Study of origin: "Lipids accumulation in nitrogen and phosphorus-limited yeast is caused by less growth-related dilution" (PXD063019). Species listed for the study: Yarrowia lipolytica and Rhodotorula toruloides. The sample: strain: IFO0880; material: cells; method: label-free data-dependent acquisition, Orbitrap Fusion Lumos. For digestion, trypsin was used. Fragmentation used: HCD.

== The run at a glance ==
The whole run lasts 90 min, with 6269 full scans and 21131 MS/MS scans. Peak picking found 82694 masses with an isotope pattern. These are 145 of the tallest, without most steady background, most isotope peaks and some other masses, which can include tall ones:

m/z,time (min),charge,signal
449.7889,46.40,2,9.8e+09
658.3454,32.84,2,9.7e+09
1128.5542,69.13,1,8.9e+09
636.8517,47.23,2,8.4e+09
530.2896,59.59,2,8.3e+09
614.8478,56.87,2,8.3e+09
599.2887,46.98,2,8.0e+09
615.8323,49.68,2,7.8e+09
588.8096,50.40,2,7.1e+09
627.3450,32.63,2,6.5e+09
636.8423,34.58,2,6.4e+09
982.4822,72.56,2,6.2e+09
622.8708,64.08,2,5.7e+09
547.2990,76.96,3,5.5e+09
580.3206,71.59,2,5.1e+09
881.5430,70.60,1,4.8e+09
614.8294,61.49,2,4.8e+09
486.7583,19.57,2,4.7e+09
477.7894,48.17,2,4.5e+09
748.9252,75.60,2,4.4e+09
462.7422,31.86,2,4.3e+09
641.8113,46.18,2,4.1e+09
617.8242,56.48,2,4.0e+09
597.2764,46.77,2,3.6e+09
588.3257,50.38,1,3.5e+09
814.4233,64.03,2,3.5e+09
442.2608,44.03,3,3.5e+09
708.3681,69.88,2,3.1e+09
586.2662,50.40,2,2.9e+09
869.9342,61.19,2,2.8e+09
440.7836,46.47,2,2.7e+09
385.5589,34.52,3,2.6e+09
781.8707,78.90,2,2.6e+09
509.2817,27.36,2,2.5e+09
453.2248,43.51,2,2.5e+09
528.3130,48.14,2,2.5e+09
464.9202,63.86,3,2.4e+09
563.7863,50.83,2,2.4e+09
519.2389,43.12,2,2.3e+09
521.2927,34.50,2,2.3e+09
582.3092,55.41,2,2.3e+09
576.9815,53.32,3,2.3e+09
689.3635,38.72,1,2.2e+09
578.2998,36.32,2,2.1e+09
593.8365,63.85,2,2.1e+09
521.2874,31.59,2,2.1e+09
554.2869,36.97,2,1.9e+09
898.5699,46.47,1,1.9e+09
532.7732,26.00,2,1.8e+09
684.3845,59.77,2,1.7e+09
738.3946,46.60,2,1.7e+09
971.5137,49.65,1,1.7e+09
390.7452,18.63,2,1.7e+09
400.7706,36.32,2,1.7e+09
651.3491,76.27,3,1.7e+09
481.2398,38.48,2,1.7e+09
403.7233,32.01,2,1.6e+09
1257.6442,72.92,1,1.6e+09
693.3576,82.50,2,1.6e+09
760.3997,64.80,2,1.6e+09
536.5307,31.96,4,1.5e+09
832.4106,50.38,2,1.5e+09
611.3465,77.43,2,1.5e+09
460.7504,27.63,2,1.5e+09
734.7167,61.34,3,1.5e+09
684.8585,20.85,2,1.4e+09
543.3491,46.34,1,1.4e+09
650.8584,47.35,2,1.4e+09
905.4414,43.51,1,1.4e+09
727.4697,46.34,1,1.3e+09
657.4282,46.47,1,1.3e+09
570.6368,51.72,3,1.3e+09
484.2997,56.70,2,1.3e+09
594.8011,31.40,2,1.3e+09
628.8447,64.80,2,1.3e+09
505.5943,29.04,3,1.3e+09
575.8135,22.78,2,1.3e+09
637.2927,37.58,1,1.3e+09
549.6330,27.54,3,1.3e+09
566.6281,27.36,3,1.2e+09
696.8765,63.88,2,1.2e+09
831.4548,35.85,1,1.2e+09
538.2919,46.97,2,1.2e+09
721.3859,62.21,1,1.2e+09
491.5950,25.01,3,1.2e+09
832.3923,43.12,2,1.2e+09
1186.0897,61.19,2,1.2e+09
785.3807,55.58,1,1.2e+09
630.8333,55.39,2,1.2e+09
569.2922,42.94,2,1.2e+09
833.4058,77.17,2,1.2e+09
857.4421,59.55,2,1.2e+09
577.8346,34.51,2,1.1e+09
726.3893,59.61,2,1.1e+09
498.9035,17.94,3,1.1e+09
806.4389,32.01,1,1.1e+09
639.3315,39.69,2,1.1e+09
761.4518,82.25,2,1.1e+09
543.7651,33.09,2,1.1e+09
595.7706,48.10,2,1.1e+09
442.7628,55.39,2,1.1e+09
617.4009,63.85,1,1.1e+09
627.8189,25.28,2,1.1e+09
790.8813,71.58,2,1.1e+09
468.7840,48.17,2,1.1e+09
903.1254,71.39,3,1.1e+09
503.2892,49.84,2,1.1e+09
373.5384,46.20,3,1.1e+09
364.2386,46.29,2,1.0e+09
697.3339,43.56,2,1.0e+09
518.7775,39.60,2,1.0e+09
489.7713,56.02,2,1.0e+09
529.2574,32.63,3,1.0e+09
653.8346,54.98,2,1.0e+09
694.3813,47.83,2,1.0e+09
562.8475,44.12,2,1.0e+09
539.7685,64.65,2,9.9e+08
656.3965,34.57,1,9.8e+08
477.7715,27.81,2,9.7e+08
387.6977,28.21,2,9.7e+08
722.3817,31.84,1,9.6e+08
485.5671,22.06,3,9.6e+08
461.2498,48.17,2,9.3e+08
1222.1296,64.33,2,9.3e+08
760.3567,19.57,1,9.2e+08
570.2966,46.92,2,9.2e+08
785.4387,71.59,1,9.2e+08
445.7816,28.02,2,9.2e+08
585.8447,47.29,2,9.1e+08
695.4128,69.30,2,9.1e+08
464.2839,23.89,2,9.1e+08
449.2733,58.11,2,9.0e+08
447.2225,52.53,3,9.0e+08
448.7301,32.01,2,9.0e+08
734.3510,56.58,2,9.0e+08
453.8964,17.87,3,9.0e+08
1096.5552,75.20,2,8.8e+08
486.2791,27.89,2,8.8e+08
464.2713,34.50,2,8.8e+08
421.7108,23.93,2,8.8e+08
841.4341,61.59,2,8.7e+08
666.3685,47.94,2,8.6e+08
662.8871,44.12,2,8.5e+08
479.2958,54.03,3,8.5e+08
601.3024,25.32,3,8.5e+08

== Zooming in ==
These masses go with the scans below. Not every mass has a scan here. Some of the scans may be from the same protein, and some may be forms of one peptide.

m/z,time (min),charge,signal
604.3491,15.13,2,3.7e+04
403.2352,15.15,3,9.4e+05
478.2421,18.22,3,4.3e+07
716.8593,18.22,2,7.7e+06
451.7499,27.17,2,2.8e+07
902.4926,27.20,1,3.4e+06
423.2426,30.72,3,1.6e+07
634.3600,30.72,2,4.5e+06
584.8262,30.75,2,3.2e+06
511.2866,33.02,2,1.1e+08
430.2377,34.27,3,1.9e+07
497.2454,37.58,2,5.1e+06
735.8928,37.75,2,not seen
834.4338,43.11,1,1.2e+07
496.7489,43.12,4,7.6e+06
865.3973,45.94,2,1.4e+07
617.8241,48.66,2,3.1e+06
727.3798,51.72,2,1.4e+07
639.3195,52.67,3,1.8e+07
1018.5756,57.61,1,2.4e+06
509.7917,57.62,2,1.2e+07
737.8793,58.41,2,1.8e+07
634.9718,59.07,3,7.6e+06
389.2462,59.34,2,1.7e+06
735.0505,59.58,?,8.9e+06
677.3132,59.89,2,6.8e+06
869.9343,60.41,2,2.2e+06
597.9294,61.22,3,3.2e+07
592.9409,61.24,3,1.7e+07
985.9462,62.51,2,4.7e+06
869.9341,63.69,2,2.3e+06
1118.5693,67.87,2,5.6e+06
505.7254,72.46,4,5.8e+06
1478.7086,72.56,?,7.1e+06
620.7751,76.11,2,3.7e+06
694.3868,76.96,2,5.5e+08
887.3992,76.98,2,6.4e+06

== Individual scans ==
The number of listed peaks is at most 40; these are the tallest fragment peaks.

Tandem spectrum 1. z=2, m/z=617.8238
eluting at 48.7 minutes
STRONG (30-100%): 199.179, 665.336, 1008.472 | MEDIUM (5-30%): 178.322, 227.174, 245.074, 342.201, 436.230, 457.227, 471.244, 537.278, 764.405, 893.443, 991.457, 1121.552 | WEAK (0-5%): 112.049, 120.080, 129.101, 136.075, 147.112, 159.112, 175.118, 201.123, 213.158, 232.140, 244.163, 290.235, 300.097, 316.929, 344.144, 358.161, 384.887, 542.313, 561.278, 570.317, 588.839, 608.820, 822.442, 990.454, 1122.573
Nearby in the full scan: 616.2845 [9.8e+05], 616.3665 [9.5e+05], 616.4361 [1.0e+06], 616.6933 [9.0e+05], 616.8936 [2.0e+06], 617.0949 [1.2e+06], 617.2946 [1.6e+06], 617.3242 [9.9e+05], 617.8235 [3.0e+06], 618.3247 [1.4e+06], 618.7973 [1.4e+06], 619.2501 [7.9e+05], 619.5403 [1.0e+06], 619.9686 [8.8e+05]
What each peak is:
immonium F 120.080
y1 175.118
a2 199.179
b2 227.174
y2 232.140
int. DE 245.074
b3 342.201
int. DEV 344.144
int. IDE 358.161
y4 436.230
int. IDEV 457.227
b4 471.244
y5 537.278
y10^2 561.278
b5 570.317
parent-18^2 608.820
y6 665.336
y7 764.405
y8 893.443
y9-18 990.454
y9 1008.472
y10 1121.552
Candidates:
#1 IIDEVQTGFGR	99%
Source protein: Pyridoxal phosphate-dependent transferase (FGENESH: predicted gene_14.163, A0A0K3CPY3)

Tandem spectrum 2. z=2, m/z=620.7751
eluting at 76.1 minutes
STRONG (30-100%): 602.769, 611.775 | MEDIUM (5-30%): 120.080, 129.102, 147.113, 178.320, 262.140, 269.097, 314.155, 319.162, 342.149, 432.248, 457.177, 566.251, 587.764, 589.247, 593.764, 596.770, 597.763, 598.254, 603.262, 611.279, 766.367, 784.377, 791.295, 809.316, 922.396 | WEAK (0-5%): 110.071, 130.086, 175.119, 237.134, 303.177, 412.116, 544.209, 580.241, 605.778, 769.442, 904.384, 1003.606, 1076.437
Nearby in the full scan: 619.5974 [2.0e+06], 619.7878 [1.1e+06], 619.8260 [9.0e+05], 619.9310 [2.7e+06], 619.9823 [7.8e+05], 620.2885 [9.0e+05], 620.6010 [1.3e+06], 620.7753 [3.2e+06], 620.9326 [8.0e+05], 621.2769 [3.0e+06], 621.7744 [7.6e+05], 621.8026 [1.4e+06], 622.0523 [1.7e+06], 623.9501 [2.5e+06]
What each peak is: none
Candidates: unknown

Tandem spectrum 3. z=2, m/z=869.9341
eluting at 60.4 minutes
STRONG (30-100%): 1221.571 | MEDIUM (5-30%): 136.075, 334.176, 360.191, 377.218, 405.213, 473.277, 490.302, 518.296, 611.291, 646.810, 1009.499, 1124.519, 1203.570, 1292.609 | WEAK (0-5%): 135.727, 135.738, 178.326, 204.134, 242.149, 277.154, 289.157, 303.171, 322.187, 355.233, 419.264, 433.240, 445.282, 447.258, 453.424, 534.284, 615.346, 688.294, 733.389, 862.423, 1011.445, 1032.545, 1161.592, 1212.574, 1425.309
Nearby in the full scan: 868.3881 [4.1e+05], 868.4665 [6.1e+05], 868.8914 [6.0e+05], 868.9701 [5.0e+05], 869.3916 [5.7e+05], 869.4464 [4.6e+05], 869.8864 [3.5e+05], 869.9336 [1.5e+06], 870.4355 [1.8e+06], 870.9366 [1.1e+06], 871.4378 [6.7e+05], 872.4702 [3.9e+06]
What each peak is:
immonium Y 136.075
y2 204.134
int. YI 277.154
b3 334.176
int. GYIA 405.213
a4 419.264
y4 433.240
b4 447.258
a5 490.302
b5 518.296
y5 534.284
y11^2 611.291
b6 615.346
y12^2 646.810
int. PDFEAQ 688.294
y7 733.389
y8 862.423
y9 1009.499
y10 1124.519
y11-18 1203.570
y11 1221.571
y12 1292.609
Candidates:
#1 LGYIAPDFEAQTTQGK	50%
#2 LGYLAPDFEAQTTQGK	50%
These differ only by I and L, which have the same mass.
Source protein: AMMECR1 domain containing protein (Rt10032_c09g3828, A0A511KHF8)

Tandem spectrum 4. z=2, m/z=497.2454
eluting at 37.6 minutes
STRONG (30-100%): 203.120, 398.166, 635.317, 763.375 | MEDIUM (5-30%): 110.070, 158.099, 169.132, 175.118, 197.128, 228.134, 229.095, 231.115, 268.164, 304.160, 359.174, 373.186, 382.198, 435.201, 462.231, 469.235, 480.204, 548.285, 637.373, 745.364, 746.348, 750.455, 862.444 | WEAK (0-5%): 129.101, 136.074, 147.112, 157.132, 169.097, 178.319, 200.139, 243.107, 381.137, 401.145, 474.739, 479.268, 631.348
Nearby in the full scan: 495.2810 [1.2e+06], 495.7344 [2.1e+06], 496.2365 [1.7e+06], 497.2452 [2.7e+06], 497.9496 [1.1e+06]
What each peak is:
y1 175.118
int. VQ-28 200.139
a2 203.120
int. VQ 228.134
b2 231.115
y2 304.160
b3 359.174
y6-18^2 373.186
y3 435.201
y4 548.285
y5 635.317
y6-18 745.364
y6-17 746.348
y6 763.375
y7 862.444
Candidates:
#1 MVQSLMER	99%
Source protein: RHTO0S15e03928g1_1 (RHTO0S_15e03928g, A0A061BJ45)

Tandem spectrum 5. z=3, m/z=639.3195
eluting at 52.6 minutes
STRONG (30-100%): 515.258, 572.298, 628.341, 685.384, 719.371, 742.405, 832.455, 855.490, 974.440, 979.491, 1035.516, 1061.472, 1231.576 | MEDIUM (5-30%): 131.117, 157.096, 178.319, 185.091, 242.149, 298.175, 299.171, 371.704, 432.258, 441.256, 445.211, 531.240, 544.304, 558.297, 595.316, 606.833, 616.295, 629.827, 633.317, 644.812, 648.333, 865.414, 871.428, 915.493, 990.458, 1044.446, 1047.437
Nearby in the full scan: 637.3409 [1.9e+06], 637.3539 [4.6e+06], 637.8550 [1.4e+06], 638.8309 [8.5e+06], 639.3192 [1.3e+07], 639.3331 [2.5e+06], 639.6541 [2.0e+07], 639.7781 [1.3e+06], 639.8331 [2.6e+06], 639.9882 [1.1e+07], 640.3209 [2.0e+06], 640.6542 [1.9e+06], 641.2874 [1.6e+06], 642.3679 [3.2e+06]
What each peak is:
int. GV 157.096
b7^2 371.704
b4 441.256
y5 515.258
y10^2 531.240
a5 544.304
b5 572.298
y12^2 616.295
y6 628.341
parent-18^3 633.317
b12^2 644.812
b6 685.384
b7 742.405
b8 855.490
y8 871.428
y9 974.440
y10-17 1044.446
y10 1061.472
y12 1231.576
Candidates:
#1 RGVQMIGLSCNELGSHSK	99%
Source protein: AMMECR1 domain containing protein (Rt10032_c09g3828, A0A511KHF8)

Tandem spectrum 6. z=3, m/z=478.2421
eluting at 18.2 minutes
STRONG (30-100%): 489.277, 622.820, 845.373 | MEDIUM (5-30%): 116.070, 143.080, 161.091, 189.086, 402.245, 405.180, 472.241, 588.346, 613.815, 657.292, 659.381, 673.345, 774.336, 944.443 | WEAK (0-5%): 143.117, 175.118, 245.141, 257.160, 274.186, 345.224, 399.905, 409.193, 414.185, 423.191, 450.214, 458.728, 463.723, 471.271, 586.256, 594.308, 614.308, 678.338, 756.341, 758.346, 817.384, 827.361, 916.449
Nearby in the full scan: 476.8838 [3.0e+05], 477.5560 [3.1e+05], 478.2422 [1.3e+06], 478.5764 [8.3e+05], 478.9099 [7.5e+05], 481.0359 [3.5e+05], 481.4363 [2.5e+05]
What each peak is:
a2 161.091
y1 175.118
b2 189.086
y5^2 245.141
y2-17 257.160
y2 274.186
y3 345.224
y4 402.245
b8-18^2 414.185
b8^2 423.191
b9-18^2 463.723
y5-18 471.271
parent-18^3 472.241
y5 489.277
y6 588.346
y11^2 594.308
y12-18^2 613.815
y12-17^2 614.308
y12^2 622.820
y7 659.381
y13^2 673.345
b7 774.336
a8 817.384
b8-18 827.361
b8 845.373
a9 916.449
b9 944.443
Candidates:
#1 STGNREEAVSGAVR	99%
Source protein: Ribosome biogenesis protein NOP53 (FGENESH: predicted gene_2.540, A0A0K3CAE7)

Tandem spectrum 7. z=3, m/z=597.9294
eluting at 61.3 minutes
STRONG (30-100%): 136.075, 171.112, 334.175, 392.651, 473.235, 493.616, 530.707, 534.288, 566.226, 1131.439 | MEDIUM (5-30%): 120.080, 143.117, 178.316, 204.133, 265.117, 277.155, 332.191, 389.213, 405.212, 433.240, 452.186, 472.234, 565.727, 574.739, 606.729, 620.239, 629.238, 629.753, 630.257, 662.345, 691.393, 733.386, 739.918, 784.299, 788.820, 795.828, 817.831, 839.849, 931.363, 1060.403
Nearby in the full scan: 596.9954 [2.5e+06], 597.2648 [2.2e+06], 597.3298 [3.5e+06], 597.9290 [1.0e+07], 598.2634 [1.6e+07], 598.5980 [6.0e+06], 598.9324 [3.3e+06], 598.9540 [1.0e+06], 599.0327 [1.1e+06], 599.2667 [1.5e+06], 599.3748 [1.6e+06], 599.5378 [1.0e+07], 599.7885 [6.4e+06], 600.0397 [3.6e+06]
What each peak is:
immonium F 120.080
immonium Y 136.075
a2 143.117
b2 171.112
y2 204.133
y3 332.191
b3 334.175
int. GYIA 405.212
y4 433.240
y5 534.288
y11-17^2 629.238
y6 662.345
y7 733.386
y15^2 839.849
Candidates:
#1 LGYIAPDFEAQTTQGK plus an iron(III) ion in place of three protons (+52.911 Da), site not determined	45%
#2 LGYLAPDFEAQTTQGK with an iron(III) ion in place of three protons (+52.911 Da) (unlocalised)	45%
These differ only by I and L, which have the same mass.
Source protein: AMMECR1 domain containing protein (Rt10032_c09g3828, A0A511KHF8)

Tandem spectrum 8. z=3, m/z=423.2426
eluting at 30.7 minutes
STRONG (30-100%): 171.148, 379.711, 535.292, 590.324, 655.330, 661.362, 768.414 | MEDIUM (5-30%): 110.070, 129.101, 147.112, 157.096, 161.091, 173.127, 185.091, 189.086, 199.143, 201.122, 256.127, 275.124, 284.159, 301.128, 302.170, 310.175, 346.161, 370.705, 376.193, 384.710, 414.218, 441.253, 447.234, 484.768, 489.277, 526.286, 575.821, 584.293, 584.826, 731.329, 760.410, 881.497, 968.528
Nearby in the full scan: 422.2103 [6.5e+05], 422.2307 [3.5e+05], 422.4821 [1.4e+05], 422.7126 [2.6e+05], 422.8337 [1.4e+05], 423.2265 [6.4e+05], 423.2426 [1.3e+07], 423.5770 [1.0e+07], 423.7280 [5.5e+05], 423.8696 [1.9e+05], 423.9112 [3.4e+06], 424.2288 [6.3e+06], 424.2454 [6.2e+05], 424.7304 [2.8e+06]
What each peak is:
immonium H 110.070
y1-18 129.101
y1 147.112
int. TS-28 161.091
a2 171.148
int. VT-28 173.127
int. TS 189.086
b2 199.143
int. VT 201.122
int. HH 275.124
int. TSL-18 284.159
int. HY 301.128
int. TSL 302.170
y2 310.175
int. AHH 346.161
y6-17^2 376.193
y6^2 384.710
y7^2 441.253
y3 447.234
y8^2 484.768
y9-18^2 526.286
y9^2 535.292
y10-18^2 575.821
y4 584.293
y10^2 584.826
y5 655.330
y6 768.414
y7 881.497
y8 968.528
Candidates:
#1 VVTSLIAHHYK	99%
Source protein: DNA-directed RNA polymerase III subunit RPC3 (FGENESH: predicted gene_4.142, A0A0K3CD82)

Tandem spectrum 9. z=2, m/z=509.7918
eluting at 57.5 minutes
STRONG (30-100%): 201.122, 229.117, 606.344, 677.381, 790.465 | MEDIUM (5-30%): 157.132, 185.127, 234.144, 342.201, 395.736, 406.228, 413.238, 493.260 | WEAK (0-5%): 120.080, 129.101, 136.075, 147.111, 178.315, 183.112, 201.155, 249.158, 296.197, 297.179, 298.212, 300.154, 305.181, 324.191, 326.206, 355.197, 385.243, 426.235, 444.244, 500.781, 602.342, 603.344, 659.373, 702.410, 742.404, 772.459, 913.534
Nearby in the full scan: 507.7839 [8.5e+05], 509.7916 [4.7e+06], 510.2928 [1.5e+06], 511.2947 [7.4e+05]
What each peak is:
y1-18 129.101
y1 147.111
int. LA-28 157.132
int. LA 185.127
a2 201.122
b2 229.117
y2 234.144
int. LLA 298.212
y3 305.181
b3-18 324.191
b3 342.201
a4 385.243
y8^2 395.736
y4 406.228
b4 413.238
y5 493.260
parent-18^2 500.781
y6 606.344
y7-18 659.373
y7 677.381
y8-18 772.459
y8 790.465
Candidates:
#1 DLLALSTASK	99%
Source protein: Alpha-1,3-glucosyltransferase (FGENESH: predicted gene_6.437, A0A0K3CD36)

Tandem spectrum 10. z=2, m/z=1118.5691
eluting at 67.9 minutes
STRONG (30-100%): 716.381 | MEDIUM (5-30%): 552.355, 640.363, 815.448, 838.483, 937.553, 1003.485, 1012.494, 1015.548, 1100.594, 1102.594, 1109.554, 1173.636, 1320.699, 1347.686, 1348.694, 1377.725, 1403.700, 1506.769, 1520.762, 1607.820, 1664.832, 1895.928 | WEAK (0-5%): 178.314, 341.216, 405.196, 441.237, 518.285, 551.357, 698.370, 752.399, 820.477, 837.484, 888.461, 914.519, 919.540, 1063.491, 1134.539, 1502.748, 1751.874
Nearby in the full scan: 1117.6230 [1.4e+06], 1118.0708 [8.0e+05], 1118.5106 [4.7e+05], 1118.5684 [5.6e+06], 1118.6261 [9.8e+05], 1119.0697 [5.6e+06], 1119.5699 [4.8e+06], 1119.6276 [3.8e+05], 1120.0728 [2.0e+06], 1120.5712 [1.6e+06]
What each peak is:
b3 341.216
y3 405.196
int. PTLE 441.237
y4 518.285
y6-18 698.370
y6 716.381
y7 815.448
y8 914.519
y20-18^2 1003.485
y20^2 1012.494
y9 1015.548
b11 1063.491
y10 1102.594
parent-18^2 1109.554
b12 1134.539
y11 1173.636
y12 1320.699
y13 1377.725
b15-18 1403.700
b16-18 1502.748
y14 1506.769
b16 1520.762
y15 1607.820
y16 1664.832
y17 1751.874
y19 1895.928
Candidates:
#1 IVQGSSGTEGFASTVVPTLEEK	99%
Source protein: Phospholipase D1 (AAT19DRAFT_14023, A0A2T0AAG6)

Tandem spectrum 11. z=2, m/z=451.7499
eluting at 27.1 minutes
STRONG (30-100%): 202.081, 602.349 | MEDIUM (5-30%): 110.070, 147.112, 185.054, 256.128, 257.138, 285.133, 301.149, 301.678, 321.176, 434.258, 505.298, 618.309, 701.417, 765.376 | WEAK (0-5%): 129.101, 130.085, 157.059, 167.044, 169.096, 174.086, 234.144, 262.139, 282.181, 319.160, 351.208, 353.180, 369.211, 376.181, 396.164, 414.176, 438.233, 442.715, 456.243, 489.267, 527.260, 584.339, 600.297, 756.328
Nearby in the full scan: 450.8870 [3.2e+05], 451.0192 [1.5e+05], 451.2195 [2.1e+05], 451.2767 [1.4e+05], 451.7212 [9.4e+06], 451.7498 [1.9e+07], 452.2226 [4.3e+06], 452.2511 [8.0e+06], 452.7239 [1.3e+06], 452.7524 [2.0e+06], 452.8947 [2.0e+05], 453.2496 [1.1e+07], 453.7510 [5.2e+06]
What each peak is:
y1-18 129.101
y1-17 130.085
y1 147.112
int. PA 169.096
a2 174.086
b2-17 185.054
b2 202.081
y2 234.144
int. PAL 282.181
b3 301.149
y6^2 301.678
y3 321.176
y7^2 351.208
int. PALS 369.211
y4 434.258
int. PALSS 456.243
y5 505.298
y6-18 584.339
y6 602.349
y7 701.417
Candidates:
#1 SNVPALSSK	99%
Source protein: Ribosome biogenesis protein NOP53 (FGENESH: predicted gene_2.540, A0A0K3CAE7)
Likely co-fragmented peptide: HFELGGDK, charge 2, m/z 451.72; its peaks: y2 262.139, b2 285.133, y3 319.160, y4 376.181, b3 414.176, y5 489.267, b4 527.260, y6 618.309, b7 756.328, y7 765.376

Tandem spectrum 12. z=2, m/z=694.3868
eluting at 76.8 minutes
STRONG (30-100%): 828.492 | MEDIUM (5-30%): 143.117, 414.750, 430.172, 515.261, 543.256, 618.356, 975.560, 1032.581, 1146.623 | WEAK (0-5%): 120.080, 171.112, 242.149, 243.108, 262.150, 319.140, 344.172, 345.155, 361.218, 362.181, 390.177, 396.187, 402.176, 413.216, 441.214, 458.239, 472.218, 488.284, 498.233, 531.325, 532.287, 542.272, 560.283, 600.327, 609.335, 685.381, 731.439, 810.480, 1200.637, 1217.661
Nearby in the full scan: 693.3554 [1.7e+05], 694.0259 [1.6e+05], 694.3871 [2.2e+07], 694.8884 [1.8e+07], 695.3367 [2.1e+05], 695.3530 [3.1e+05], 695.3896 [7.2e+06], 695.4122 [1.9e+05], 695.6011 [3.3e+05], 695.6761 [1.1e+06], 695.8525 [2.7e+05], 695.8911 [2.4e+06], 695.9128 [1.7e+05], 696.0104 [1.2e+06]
What each peak is:
immonium F 120.080
a2 143.117
b2 171.112
b3 242.149
int. ANG 243.108
y2 262.150
int. NGF 319.140
y3 361.218
int. ANGF 390.177
b5-17 396.187
b5 413.216
y8^2 414.750
y9^2 488.284
y5 531.325
a6 532.287
b6-18 542.272
b6-17 543.256
b6 560.283
y12-18^2 600.327
y12^2 609.335
y6 618.356
parent-18^2 685.381
y7 731.439
y8-18 810.480
y8 828.492
y9 975.560
y10 1032.581
y11 1146.623
y12-17 1200.637
y12 1217.661
Candidates:
#1 GIANGFPLSGIVSR	99%
Source protein: Pyridoxal phosphate-dependent transferase (FGENESH: predicted gene_14.163, A0A0K3CPY3)

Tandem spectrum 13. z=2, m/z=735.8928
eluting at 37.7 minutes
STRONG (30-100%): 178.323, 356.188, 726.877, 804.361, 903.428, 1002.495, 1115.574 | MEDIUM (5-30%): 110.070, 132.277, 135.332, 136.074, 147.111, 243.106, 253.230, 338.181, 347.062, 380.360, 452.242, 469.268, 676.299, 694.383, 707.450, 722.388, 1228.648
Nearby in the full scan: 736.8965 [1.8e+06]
What each peak is:
immonium H 110.070
immonium Y 136.074
b2 243.106
b3-18 338.181
b3 356.188
b4-17 452.242
b4 469.268
y6 676.299
parent-18^2 726.877
y7 804.361
y8 903.428
y9 1002.495
y10 1115.574
y11 1228.648
Candidates:
#1 QNIIVVQGSYHGR	90%
Source protein: Pyridoxal phosphate-dependent transferase (FGENESH: predicted gene_14.163, A0A0K3CPY3)

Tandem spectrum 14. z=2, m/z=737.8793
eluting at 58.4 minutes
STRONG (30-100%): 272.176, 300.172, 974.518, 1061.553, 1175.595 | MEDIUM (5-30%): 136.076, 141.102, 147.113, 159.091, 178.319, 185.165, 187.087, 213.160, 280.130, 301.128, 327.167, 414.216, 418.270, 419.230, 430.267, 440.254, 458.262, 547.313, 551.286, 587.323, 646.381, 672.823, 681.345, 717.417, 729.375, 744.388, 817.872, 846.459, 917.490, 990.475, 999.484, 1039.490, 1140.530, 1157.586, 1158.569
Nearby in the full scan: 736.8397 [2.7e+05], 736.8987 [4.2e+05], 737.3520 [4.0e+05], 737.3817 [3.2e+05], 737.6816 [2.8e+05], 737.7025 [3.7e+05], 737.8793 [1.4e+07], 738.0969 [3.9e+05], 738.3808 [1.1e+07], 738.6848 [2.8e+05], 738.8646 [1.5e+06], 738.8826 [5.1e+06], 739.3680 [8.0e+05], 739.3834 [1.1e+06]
What each peak is:
y1 147.113
immonium W 159.091
a2 272.176
b2 300.172
b3 414.216
y4 418.270
y5 547.313
y6 646.381
y13-17^2 672.823
y13^2 681.345
y7 717.417
parent-17^2 729.375
y8 846.459
y9 917.490
y10 974.518
b10-18 1039.490
y11 1061.553
y12-18 1157.586
y12-17 1158.569
y12 1175.595
Candidates:
#1 LWNSGAEAVEASIK	99%
Source protein: Pyridoxal phosphate-dependent transferase (FGENESH: predicted gene_14.163, A0A0K3CPY3)

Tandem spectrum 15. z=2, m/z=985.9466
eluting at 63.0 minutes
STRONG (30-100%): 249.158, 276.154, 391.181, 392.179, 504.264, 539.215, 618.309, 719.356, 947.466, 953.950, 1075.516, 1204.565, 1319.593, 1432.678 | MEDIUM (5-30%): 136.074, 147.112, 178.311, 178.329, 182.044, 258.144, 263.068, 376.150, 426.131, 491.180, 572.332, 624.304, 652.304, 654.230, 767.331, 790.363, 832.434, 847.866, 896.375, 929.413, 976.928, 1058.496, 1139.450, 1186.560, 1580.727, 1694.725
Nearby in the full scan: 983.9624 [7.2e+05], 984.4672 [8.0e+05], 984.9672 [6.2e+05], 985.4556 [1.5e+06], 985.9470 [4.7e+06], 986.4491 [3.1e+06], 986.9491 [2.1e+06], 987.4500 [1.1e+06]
What each peak is:
immonium Y 136.074
y1 147.112
a2 249.158
y2-18 258.144
int. DM(+15.99) 263.068
y2 276.154
int. DM(+15.99)L 376.150
y3 391.181
b3 392.179
int. YDM(+15.99) 426.131
int. DM(+15.99)LD 491.180
y4 504.264
b4 539.215
y5 618.309
a5 624.304
b5 652.304
y6 719.356
b6 767.331
y13^2 790.363
y7 832.434
y14^2 847.866
b7 896.375
y15^2 929.413
y8 947.466
parent-64^2 953.950
parent-18^2 976.928
y9-17 1058.496
y9 1075.516
b9 1139.450
y10-18 1186.560
y10 1204.565
y11 1319.593
y12 1432.678
b13 1580.727
y14 1694.725
Candidates:
#1 LYDM(+15.99)LDEQDLTNLDEK	99%
Source protein: AMMECR1 domain containing protein (Rt10032_c09g3828, A0A511KHF8)

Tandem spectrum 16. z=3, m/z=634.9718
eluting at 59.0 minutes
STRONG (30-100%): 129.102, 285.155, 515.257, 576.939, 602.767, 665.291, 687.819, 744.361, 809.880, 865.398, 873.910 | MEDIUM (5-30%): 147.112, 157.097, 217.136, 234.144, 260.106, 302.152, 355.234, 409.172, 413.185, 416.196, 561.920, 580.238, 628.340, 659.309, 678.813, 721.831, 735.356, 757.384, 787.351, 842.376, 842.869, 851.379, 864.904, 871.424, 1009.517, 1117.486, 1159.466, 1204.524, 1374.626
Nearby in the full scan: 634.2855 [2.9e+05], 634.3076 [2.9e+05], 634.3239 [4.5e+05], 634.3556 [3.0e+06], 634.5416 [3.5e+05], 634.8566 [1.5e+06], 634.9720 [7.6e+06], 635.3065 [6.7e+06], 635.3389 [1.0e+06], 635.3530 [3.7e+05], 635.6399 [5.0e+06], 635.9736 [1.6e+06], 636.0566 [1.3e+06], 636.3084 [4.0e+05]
What each peak is:
a2 129.102
y1 147.112
b2 157.097
y2 234.144
b3 285.155
y5 515.257
y6 628.340
y12^2 678.813
y13^2 735.356
y7 757.384
y8 871.424
Candidates:
#1 GVQM(+15.99)IGLSC(+125.05)NELGSHSK isolated at M+2	99%
Source protein: AMMECR1 domain containing protein (Rt10032_c09g3828, A0A511KHF8)

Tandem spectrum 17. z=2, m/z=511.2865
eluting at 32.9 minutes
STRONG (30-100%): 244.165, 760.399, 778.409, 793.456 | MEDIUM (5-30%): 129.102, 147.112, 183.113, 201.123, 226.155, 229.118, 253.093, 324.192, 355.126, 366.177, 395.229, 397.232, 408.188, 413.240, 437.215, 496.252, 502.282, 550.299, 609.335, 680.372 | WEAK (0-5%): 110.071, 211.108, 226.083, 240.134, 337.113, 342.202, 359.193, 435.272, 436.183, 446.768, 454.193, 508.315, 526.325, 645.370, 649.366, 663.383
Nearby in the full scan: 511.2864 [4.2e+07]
What each peak is:
immonium H 110.071
y1-18 129.102
y1 147.112
a2 201.123
b2-18 211.108
y2-18 226.155
b2 229.118
y2 244.165
int. HD 253.093
b3-18 324.192
b3 342.202
y3 359.193
int. IHD 366.177
b4-18 395.229
y7^2 397.232
b4 413.240
int. LAIH 435.272
int. AIHD 437.215
y8^2 446.768
y4 496.252
parent-18^2 502.282
b5-18 508.315
b5 526.325
y5 609.335
b6-18 645.370
b6 663.383
y6 680.372
b7-18 760.399
b7 778.409
y7 793.456
Candidates:
#1 EVLAIHDPK	99%
Source protein: Ribosome biogenesis protein NOP53 (FGENESH: predicted gene_2.540, A0A0K3CAE7)

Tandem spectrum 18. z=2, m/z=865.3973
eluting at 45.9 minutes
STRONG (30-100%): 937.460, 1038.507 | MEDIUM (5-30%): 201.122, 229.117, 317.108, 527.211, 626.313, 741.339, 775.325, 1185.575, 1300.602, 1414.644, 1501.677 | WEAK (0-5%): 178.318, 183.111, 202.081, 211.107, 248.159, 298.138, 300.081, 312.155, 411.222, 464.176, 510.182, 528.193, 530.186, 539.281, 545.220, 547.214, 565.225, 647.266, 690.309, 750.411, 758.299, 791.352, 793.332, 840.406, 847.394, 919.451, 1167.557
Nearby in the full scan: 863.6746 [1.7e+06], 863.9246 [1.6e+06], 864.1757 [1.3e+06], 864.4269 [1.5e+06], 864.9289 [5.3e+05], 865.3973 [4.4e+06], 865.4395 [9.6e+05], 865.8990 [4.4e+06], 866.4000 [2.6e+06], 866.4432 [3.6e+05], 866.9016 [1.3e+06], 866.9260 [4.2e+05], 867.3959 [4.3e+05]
What each peak is:
a2 201.122
int. SN 202.081
b2-18 211.107
b2 229.117
y2 248.159
b3-18 298.138
int. PVD 312.155
int. SND 317.108
y3 411.222
int. SNDF 464.176
b5-18 527.211
b5-17 528.193
y4 539.281
b5 545.220
y5 626.313
int. PVDSQY 690.309
y6 741.339
b7-18 775.325
b7 793.332
y7 840.406
y8-18 919.451
y8 937.460
y9 1038.507
y10-18 1167.557
y10 1185.575
y11 1300.602
y12 1414.644
y13 1501.677
Candidates:
#1 EVSNDFTPVDSQYTK	99%
Source protein: Phospholipase D1 (AAT19DRAFT_14023, A0A2T0AAG6)

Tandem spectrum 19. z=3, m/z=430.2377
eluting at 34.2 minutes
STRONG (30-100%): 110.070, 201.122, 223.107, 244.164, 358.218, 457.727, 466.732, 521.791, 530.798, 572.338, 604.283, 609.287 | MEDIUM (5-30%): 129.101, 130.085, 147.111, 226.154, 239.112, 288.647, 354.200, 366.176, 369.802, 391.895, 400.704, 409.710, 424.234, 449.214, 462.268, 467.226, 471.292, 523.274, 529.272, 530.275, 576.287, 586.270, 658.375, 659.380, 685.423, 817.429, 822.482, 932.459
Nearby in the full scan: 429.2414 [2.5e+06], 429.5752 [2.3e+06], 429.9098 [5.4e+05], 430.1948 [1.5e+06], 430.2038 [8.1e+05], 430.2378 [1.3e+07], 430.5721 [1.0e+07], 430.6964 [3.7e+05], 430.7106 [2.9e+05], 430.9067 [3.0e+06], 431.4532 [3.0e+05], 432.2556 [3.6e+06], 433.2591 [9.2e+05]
What each peak is:
immonium H 110.070
y1-18 129.101
y1-17 130.085
y1 147.111
a2 201.122
y2-18 226.154
int. HT 239.112
y2 244.164
y9^3 354.200
b3 366.176
y10^3 391.895
b7-18^2 400.704
b7^2 409.710
parent-18^3 424.234
b4-18 449.214
b8-18^2 457.727
y8^2 462.268
b8^2 466.732
b4 467.226
y4 471.292
y9-18^2 521.791
b9^2 523.274
y9^2 530.798
y5 572.338
a5 576.287
b5-18 586.270
b5 604.283
y6 685.423
y7 822.482
b8 932.459
Candidates:
#1 DLHTHITNLPK	99%
Source protein: Nrap protein-domain containing protein (FGENESH: predicted gene_2.164, A0A0K3C608)

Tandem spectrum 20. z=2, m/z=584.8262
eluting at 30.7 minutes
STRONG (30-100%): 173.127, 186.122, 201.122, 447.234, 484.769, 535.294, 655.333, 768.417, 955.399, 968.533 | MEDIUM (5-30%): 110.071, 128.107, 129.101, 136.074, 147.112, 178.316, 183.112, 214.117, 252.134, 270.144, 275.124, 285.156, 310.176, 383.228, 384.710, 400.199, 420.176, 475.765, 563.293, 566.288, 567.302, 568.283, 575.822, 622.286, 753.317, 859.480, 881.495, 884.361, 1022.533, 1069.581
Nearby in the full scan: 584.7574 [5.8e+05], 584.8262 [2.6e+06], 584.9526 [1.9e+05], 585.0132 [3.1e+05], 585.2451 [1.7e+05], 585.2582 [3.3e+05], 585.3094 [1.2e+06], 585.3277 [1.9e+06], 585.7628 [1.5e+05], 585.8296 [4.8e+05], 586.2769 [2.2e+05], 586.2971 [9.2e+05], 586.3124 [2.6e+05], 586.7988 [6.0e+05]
Compared with scan 8, the neutral mass is about 99.07 Da lighter. The peaks in common include that scan's y3, y5, y6, y6^2, y7, y8, y8^2 and y9^2.
What each peak is:
immonium H 110.071
y1-18 129.101
immonium Y 136.074
y1 147.112
a2 173.127
b2-18 183.112
b2 201.122
b3-18 270.144
int. HH 275.124
y2 310.176
b4-18 383.228
y6^2 384.710
y3 447.234
y8-18^2 475.765
y8^2 484.769
y9^2 535.294
parent-18^2 575.822
y5 655.333
y6 768.417
b8 859.480
y7 881.495
y8 968.533
b9 1022.533
y9 1069.581
Candidates:
#1 VTSLIAHHYK	99%
Source protein: DNA-directed RNA polymerase III subunit RPC3 (FGENESH: predicted gene_4.142, A0A0K3CD82)

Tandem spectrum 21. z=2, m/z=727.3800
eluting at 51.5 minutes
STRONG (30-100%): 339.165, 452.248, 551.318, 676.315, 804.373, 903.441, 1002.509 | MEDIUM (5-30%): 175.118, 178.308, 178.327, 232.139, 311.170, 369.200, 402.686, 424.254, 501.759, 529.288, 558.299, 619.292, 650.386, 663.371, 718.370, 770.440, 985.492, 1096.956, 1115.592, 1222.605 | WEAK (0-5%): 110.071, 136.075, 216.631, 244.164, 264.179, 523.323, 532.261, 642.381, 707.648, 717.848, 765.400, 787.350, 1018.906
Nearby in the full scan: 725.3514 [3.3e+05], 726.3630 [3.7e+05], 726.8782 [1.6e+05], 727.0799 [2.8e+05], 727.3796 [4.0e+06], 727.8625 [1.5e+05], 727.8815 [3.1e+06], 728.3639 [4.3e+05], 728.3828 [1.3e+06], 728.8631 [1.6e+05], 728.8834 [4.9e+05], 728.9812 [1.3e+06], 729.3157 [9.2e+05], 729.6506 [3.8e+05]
Relative to scan 13, the neutral mass is about 17.03 Da lighter. Shared peaks include that scan's y7, y8, y9 and y10. Moved by the same mass: that scan's b3 to 339.165, b4 to 452.248.
What each peak is:
immonium H 110.071
immonium Y 136.075
y1 175.118
y2 232.139
a3 311.170
b3 339.165
y3 369.200
y7^2 402.686
a4 424.254
b4 452.248
y9^2 501.759
a5 523.323
y4 532.261
b5 551.318
y10^2 558.299
y5 619.292
b6 650.386
y6 676.315
parent-18^2 718.370
y7-17 787.350
y7 804.373
y8 903.441
y9-17 985.492
y9 1002.509
y10 1115.592
b11 1222.605
Candidates:
#1 (-17.03)-QNIIVVQGSYHGR	99%
Source protein: Pyridoxal phosphate-dependent transferase (FGENESH: predicted gene_14.163, A0A0K3CPY3)

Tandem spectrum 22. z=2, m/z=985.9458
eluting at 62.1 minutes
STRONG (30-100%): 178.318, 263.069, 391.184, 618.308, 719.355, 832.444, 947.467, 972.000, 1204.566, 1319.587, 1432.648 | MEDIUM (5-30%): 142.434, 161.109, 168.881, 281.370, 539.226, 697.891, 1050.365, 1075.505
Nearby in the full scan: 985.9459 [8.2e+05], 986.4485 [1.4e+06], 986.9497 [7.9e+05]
The same precursor as scan 15. Recurring here: scan 15's y3, y5, y6, y7, y8, y9, y10 and y11.
What each peak is:
int. DM(+15.99) 263.069
y3 391.184
b4 539.226
y5 618.308
y6 719.355
y7 832.444
y8 947.467
y9 1075.505
y10 1204.566
y11 1319.587
Candidates:
#1 LYDM(+15.99)LDEQDLTNLDEK	99%
Source protein: AMMECR1 domain containing protein (Rt10032_c09g3828, A0A511KHF8)

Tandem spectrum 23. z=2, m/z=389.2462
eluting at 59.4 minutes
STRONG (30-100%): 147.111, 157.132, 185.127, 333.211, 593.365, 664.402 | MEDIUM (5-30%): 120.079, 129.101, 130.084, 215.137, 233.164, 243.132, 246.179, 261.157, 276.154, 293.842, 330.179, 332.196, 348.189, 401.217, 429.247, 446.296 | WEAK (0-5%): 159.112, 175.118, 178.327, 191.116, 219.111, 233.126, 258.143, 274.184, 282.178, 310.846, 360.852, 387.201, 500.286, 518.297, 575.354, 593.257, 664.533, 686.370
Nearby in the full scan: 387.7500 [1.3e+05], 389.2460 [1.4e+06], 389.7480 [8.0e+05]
What each peak is:
immonium F 120.079
y1-18 129.101
y1-17 130.084
y1 147.111
a2 157.132
b2 185.127
int. AF-28 191.116
y4-17^2 215.137
int. AF 219.111
int. FL-28 233.164
y2 246.179
int. FL 261.157
int. FLS-18 330.179
b3 332.196
y3 333.211
int. FLS 348.189
y4 446.296
y5-18 575.354
y5 593.365
y6 664.402
Candidates:
#1 LAFLSVK	95%
Source protein: DNA-directed RNA polymerase III subunit RPC3 (FGENESH: predicted gene_4.142, A0A0K3CD82)

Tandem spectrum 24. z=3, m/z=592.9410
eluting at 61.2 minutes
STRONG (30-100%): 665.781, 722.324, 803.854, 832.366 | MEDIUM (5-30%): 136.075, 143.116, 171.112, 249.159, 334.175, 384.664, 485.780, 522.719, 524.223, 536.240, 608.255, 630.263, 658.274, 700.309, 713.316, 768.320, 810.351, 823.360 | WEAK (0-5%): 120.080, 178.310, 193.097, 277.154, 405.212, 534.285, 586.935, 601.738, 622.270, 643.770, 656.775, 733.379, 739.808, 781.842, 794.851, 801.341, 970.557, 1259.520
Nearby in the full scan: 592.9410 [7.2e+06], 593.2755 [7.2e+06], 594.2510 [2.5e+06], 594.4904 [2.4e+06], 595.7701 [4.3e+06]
What each peak is:
immonium F 120.080
immonium Y 136.075
a2 143.116
b2 171.112
int. YI-28 249.159
int. YI 277.154
b3 334.175
int. GYIA 405.212
y5 534.285
y14^3 536.240
parent-18^3 586.935
y11^2 630.263
y12-18^2 656.775
y12^2 665.781
y13-18^2 713.316
y13^2 722.324
y7 733.379
b7 768.320
y14-18^2 794.851
y14^2 803.854
y15-18^2 823.360
y15^2 832.366
y11 1259.520
Candidates:
#1 LGYIAPDFEAQTTQGK + a calcium ion in place of two protons (+37.947 Da) (site open)	45%
#2 LGYLAPDFEAQTTQGK + a calcium ion in place of two protons (+37.947 Da) (site open)	45%
These differ only by I and L, which have the same mass.
Source protein: AMMECR1 domain containing protein (Rt10032_c09g3828, A0A511KHF8)

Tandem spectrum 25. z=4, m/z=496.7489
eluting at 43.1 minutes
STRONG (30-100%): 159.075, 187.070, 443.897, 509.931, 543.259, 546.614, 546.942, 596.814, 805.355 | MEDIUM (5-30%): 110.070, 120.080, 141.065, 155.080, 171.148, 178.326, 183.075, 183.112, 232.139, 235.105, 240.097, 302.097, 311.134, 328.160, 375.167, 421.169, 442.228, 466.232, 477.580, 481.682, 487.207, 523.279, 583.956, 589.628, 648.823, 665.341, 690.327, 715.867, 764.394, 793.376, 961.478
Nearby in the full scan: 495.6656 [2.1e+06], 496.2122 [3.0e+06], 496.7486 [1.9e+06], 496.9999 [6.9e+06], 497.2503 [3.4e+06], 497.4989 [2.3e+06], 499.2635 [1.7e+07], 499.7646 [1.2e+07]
What each peak is:
immonium H 110.070
immonium F 120.080
b2-18 183.075
y2 232.139
b3-18 311.134
int. AQQ 328.160
y12^3 443.897
y13^3 477.580
y14^3 509.931
y10^2 523.279
b15^3 546.614
y11^2 596.814
y12^2 665.341
y13^2 715.867
y14^2 764.394
Candidates:
#1 EAQQPTHFGGIRPAFDGR	90%
Source protein: BY PROTMAP: gi|342321517|gb|EGU13450.1| Proteophosphoglycan ppg4 [Rhodotorula glutinis ATCC 204091] (FGENESH: predicted gene_8.334, A0A0K3CI22)

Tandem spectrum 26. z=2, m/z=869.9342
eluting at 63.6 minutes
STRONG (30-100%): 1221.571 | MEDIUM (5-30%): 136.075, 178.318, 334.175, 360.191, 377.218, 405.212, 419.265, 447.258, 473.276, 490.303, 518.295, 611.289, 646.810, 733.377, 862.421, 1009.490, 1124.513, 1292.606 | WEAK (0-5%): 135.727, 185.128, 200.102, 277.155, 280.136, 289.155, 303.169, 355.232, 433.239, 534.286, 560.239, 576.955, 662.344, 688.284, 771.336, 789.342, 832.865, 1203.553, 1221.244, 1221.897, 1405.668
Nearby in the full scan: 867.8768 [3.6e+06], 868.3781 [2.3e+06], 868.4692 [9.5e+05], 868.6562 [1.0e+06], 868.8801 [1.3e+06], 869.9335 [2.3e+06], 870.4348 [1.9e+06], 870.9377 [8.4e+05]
What each peak is:
immonium Y 136.075
int. IA 185.128
int. AQ 200.102
int. YI 277.155
b3 334.175
int. GYIA 405.212
a4 419.265
y4 433.239
b4 447.258
a5 490.303
b5 518.295
y5 534.286
y11^2 611.289
y12^2 646.810
y6 662.344
y7 733.377
y8 862.421
y9 1009.490
y10 1124.513
y11-18 1203.553
y11 1221.571
y12 1292.606
Candidates:
#1 LGYIAPDFEAQTTQGK	50%
#2 LGYLAPDFEAQTTQGK	50%
These differ only by I and L, which have the same mass.
Source protein: AMMECR1 domain containing protein (Rt10032_c09g3828, A0A511KHF8)

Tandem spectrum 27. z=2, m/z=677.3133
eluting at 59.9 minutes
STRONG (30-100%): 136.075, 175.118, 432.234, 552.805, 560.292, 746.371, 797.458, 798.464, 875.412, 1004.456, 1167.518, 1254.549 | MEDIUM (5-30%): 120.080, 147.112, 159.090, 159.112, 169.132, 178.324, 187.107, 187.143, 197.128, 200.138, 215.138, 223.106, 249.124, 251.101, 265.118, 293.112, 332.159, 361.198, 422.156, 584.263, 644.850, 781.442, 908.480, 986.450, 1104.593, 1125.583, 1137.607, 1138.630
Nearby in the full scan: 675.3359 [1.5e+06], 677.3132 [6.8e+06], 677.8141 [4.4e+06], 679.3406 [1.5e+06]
What each peak is:
immonium Y 136.075
immonium W 159.090
a2 159.112
y1 175.118
b2 187.107
int. SY-28 223.106
int. SY 251.101
int. YE-28 265.118
int. YE 293.112
b3-18 332.159
y2 361.198
int. YEE 422.156
y3 432.234
y4 560.292
y8^2 584.263
y5 746.371
y6 875.412
y7-18 986.450
y7 1004.456
y8 1167.518
y9 1254.549
Candidates:
#1 VSYEEWQAWR	99%
Source protein: AMMECR1 domain containing protein (Rt10032_c09g3828, A0A511KHF8)

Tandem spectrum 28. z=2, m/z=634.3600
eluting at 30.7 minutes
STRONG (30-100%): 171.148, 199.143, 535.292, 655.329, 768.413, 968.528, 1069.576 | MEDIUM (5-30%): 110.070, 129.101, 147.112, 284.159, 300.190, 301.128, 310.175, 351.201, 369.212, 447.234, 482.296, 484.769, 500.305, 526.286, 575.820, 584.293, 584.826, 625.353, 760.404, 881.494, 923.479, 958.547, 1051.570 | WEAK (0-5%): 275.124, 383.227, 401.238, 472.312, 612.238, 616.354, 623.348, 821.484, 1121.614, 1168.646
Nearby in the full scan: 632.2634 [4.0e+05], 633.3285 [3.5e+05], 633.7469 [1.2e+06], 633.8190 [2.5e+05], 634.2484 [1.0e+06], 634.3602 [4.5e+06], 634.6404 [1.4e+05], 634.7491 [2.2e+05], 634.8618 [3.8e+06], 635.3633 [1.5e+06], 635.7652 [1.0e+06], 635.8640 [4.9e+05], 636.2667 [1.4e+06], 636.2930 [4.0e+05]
Same neutral mass as scan 8, at another charge and at about the same time. Shared peaks include that scan's y4, y5, y6, y7, y8, y8^2, y9^2 and y10^2.
What each peak is:
immonium H 110.070
y1-18 129.101
y1 147.112
a2 171.148
b2 199.143
int. HH 275.124
b3 300.190
int. HY 301.128
y2 310.175
b4-18 369.212
int. VTSL 401.238
y3 447.234
a5 472.312
b5-18 482.296
y8^2 484.769
b5 500.305
y9-18^2 526.286
y9^2 535.292
y10-18^2 575.820
y4 584.293
y10^2 584.826
parent-18^2 625.353
y5 655.329
y6 768.413
b8 821.484
y7 881.494
b9 958.547
y8 968.528
y9-18 1051.570
y9 1069.576
b10 1121.614
y10 1168.646
Candidates:
#1 VVTSLIAHHYK	99%
Source protein: DNA-directed RNA polymerase III subunit RPC3 (FGENESH: predicted gene_4.142, A0A0K3CD82)

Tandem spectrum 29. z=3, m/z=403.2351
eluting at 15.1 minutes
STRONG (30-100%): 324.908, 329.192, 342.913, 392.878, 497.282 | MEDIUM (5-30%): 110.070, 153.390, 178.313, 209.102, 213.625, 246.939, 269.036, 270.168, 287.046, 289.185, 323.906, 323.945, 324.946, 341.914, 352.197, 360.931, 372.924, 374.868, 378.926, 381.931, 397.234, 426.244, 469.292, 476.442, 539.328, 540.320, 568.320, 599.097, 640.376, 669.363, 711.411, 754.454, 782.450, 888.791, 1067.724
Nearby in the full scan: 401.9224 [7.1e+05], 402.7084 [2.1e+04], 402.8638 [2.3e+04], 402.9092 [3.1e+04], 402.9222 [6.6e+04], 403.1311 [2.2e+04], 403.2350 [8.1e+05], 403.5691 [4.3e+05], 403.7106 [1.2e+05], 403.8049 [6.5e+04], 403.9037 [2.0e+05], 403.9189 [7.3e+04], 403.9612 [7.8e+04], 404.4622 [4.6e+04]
What each peak is:
immonium H 110.070
int. HA 209.102
b4^2 213.625
y5^2 270.168
y3 289.185
b3 329.192
int. TLH 352.197
parent-18^3 397.234
b4 426.244
b5 497.282
y5 539.328
a6 540.320
b6 568.320
y6 640.376
b7 669.363
y7 711.411
a8 754.454
b8 782.450
Candidates:
#1 RTAPAATLHAAK	99%
Source protein: Nrap protein-domain containing protein (FGENESH: predicted gene_2.164, A0A0K3C608)

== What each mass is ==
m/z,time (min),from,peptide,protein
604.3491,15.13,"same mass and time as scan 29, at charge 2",RTAPAATLHAAK,Nrap protein-domain containing protein (A0A0K3C608)
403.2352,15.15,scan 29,RTAPAATLHAAK,Nrap protein-domain containing protein (A0A0K3C608)
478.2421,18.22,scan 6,STGNREEAVSGAVR,Ribosome biogenesis protein NOP53 (A0A0K3CAE7)
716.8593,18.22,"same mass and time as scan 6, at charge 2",STGNREEAVSGAVR,Ribosome biogenesis protein NOP53 (A0A0K3CAE7)
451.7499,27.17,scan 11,SNVPALSSK,Ribosome biogenesis protein NOP53 (A0A0K3CAE7)
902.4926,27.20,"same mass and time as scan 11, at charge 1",SNVPALSSK,Ribosome biogenesis protein NOP53 (A0A0K3CAE7)
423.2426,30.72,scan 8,VVTSLIAHHYK,DNA-directed RNA polymerase III subunit RPC3 (A0A0K3CD82)
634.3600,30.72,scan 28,VVTSLIAHHYK,DNA-directed RNA polymerase III subunit RPC3 (A0A0K3CD82)
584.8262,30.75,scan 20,VTSLIAHHYK,DNA-directed RNA polymerase III subunit RPC3 (A0A0K3CD82)
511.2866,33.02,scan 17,EVLAIHDPK,Ribosome biogenesis protein NOP53 (A0A0K3CAE7)
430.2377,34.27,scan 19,DLHTHITNLPK,Nrap protein-domain containing protein (A0A0K3C608)
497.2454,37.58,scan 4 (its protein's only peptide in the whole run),MVQSLMER,RHTO0S15e03928g1_1 (A0A061BJ45) (rests on one peptide)
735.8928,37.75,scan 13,QNIIVVQGSYHGR,Pyridoxal phosphate-dependent transferase (A0A0K3CPY3)
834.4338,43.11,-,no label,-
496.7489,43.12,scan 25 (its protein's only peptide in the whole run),EAQQPTHFGGIRPAFDGR,BY PROTMAP: gi|342321517|gb|EGU13450.1| Proteophosphoglycan ppg4 [Rhodotorula glutinis ATCC 204091] (A0A0K3CI22) (rests on one peptide)
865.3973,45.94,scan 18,EVSNDFTPVDSQYTK,Phospholipase D1 (A0A2T0AAG6)
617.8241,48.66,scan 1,IIDEVQTGFGR,Pyridoxal phosphate-dependent transferase (A0A0K3CPY3)
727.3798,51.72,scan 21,(-17.03)-QNIIVVQGSYHGR,Pyridoxal phosphate-dependent transferase (A0A0K3CPY3)
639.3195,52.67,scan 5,RGVQMIGLSCNELGSHSK,AMMECR1 domain containing protein (A0A511KHF8)
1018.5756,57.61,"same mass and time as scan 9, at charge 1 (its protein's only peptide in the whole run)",DLLALSTASK,"Alpha-1,3-glucosyltransferase (A0A0K3CD36) (rests on one peptide)"
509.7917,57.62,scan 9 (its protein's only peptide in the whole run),DLLALSTASK,"Alpha-1,3-glucosyltransferase (A0A0K3CD36) (rests on one peptide)"
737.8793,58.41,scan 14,LWNSGAEAVEASIK,Pyridoxal phosphate-dependent transferase (A0A0K3CPY3)
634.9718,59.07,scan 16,GVQM(+15.99)IGLSC(+125.05)NELGSHSK isolated at M+2,AMMECR1 domain containing protein (A0A511KHF8)
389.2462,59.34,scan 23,LAFLSVK,DNA-directed RNA polymerase III subunit RPC3 (A0A0K3CD82)
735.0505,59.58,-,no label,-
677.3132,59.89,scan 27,VSYEEWQAWR,AMMECR1 domain containing protein (A0A511KHF8)
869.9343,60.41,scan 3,LGYIAPDFEAQTTQGK (I or L uncertain),AMMECR1 domain containing protein (A0A511KHF8)
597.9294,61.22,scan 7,"LGYIAPDFEAQTTQGK, carrying an iron(III) ion in place of three protons (+52.911 Da) at an undetermined site (I or L uncertain)",AMMECR1 domain containing protein (A0A511KHF8)
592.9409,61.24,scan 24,"LGYIAPDFEAQTTQGK and a calcium ion in place of two protons (+37.947 Da), position not fixed by the fragments (I or L uncertain)",AMMECR1 domain containing protein (A0A511KHF8)
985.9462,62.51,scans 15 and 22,LYDM(+15.99)LDEQDLTNLDEK,AMMECR1 domain containing protein (A0A511KHF8)
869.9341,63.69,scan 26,LGYIAPDFEAQTTQGK (I or L uncertain),AMMECR1 domain containing protein (A0A511KHF8)
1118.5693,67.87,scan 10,IVQGSSGTEGFASTVVPTLEEK,Phospholipase D1 (A0A2T0AAG6)
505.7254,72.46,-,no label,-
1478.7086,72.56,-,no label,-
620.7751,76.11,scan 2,no label,-
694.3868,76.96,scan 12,GIANGFPLSGIVSR,Pyridoxal phosphate-dependent transferase (A0A0K3CPY3)
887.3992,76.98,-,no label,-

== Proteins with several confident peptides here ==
- Scans 1, 12, 13, 14 and 21: 4 peptides of Pyridoxal phosphate-dependent transferase (FGENESH: predicted gene_14.163, A0A0K3CPY3). These scans cover residues 104-117, 126-138, 243-253 and 276-289 of its 442 residues.
- Scans 3, 5, 7, 15, 16, 22, 24, 26 and 27: 5 peptides of AMMECR1 domain containing protein (Rt10032_c09g3828, A0A511KHF8). These scans cover residues 230-239, 260-275, 317-334 and 362-377 of its 470 residues.
- Scans 6, 11 and 17: 3 peptides of Ribosome biogenesis protein NOP53 (FGENESH: predicted gene_2.540, A0A0K3CAE7). These scans cover residues 74-82, 127-140 and 165-173 of its 436 residues.
- Scans 8, 20, 23 and 28: 3 peptides of DNA-directed RNA polymerase III subunit RPC3 (FGENESH: predicted gene_4.142, A0A0K3CD82). These scans cover residues 481-487 and 529-539 of its 616 residues.
- Scans 10 and 18: 2 peptides of Phospholipase D1 (AAT19DRAFT_14023, A0A2T0AAG6). These scans cover residues 1014-1028 and 1551-1572 of its 2078 residues.
- Scans 19 and 29: 2 peptides of Nrap protein-domain containing protein (FGENESH: predicted gene_2.164, A0A0K3C608). These scans cover residues 7-18 and 218-228 of its 1308 residues.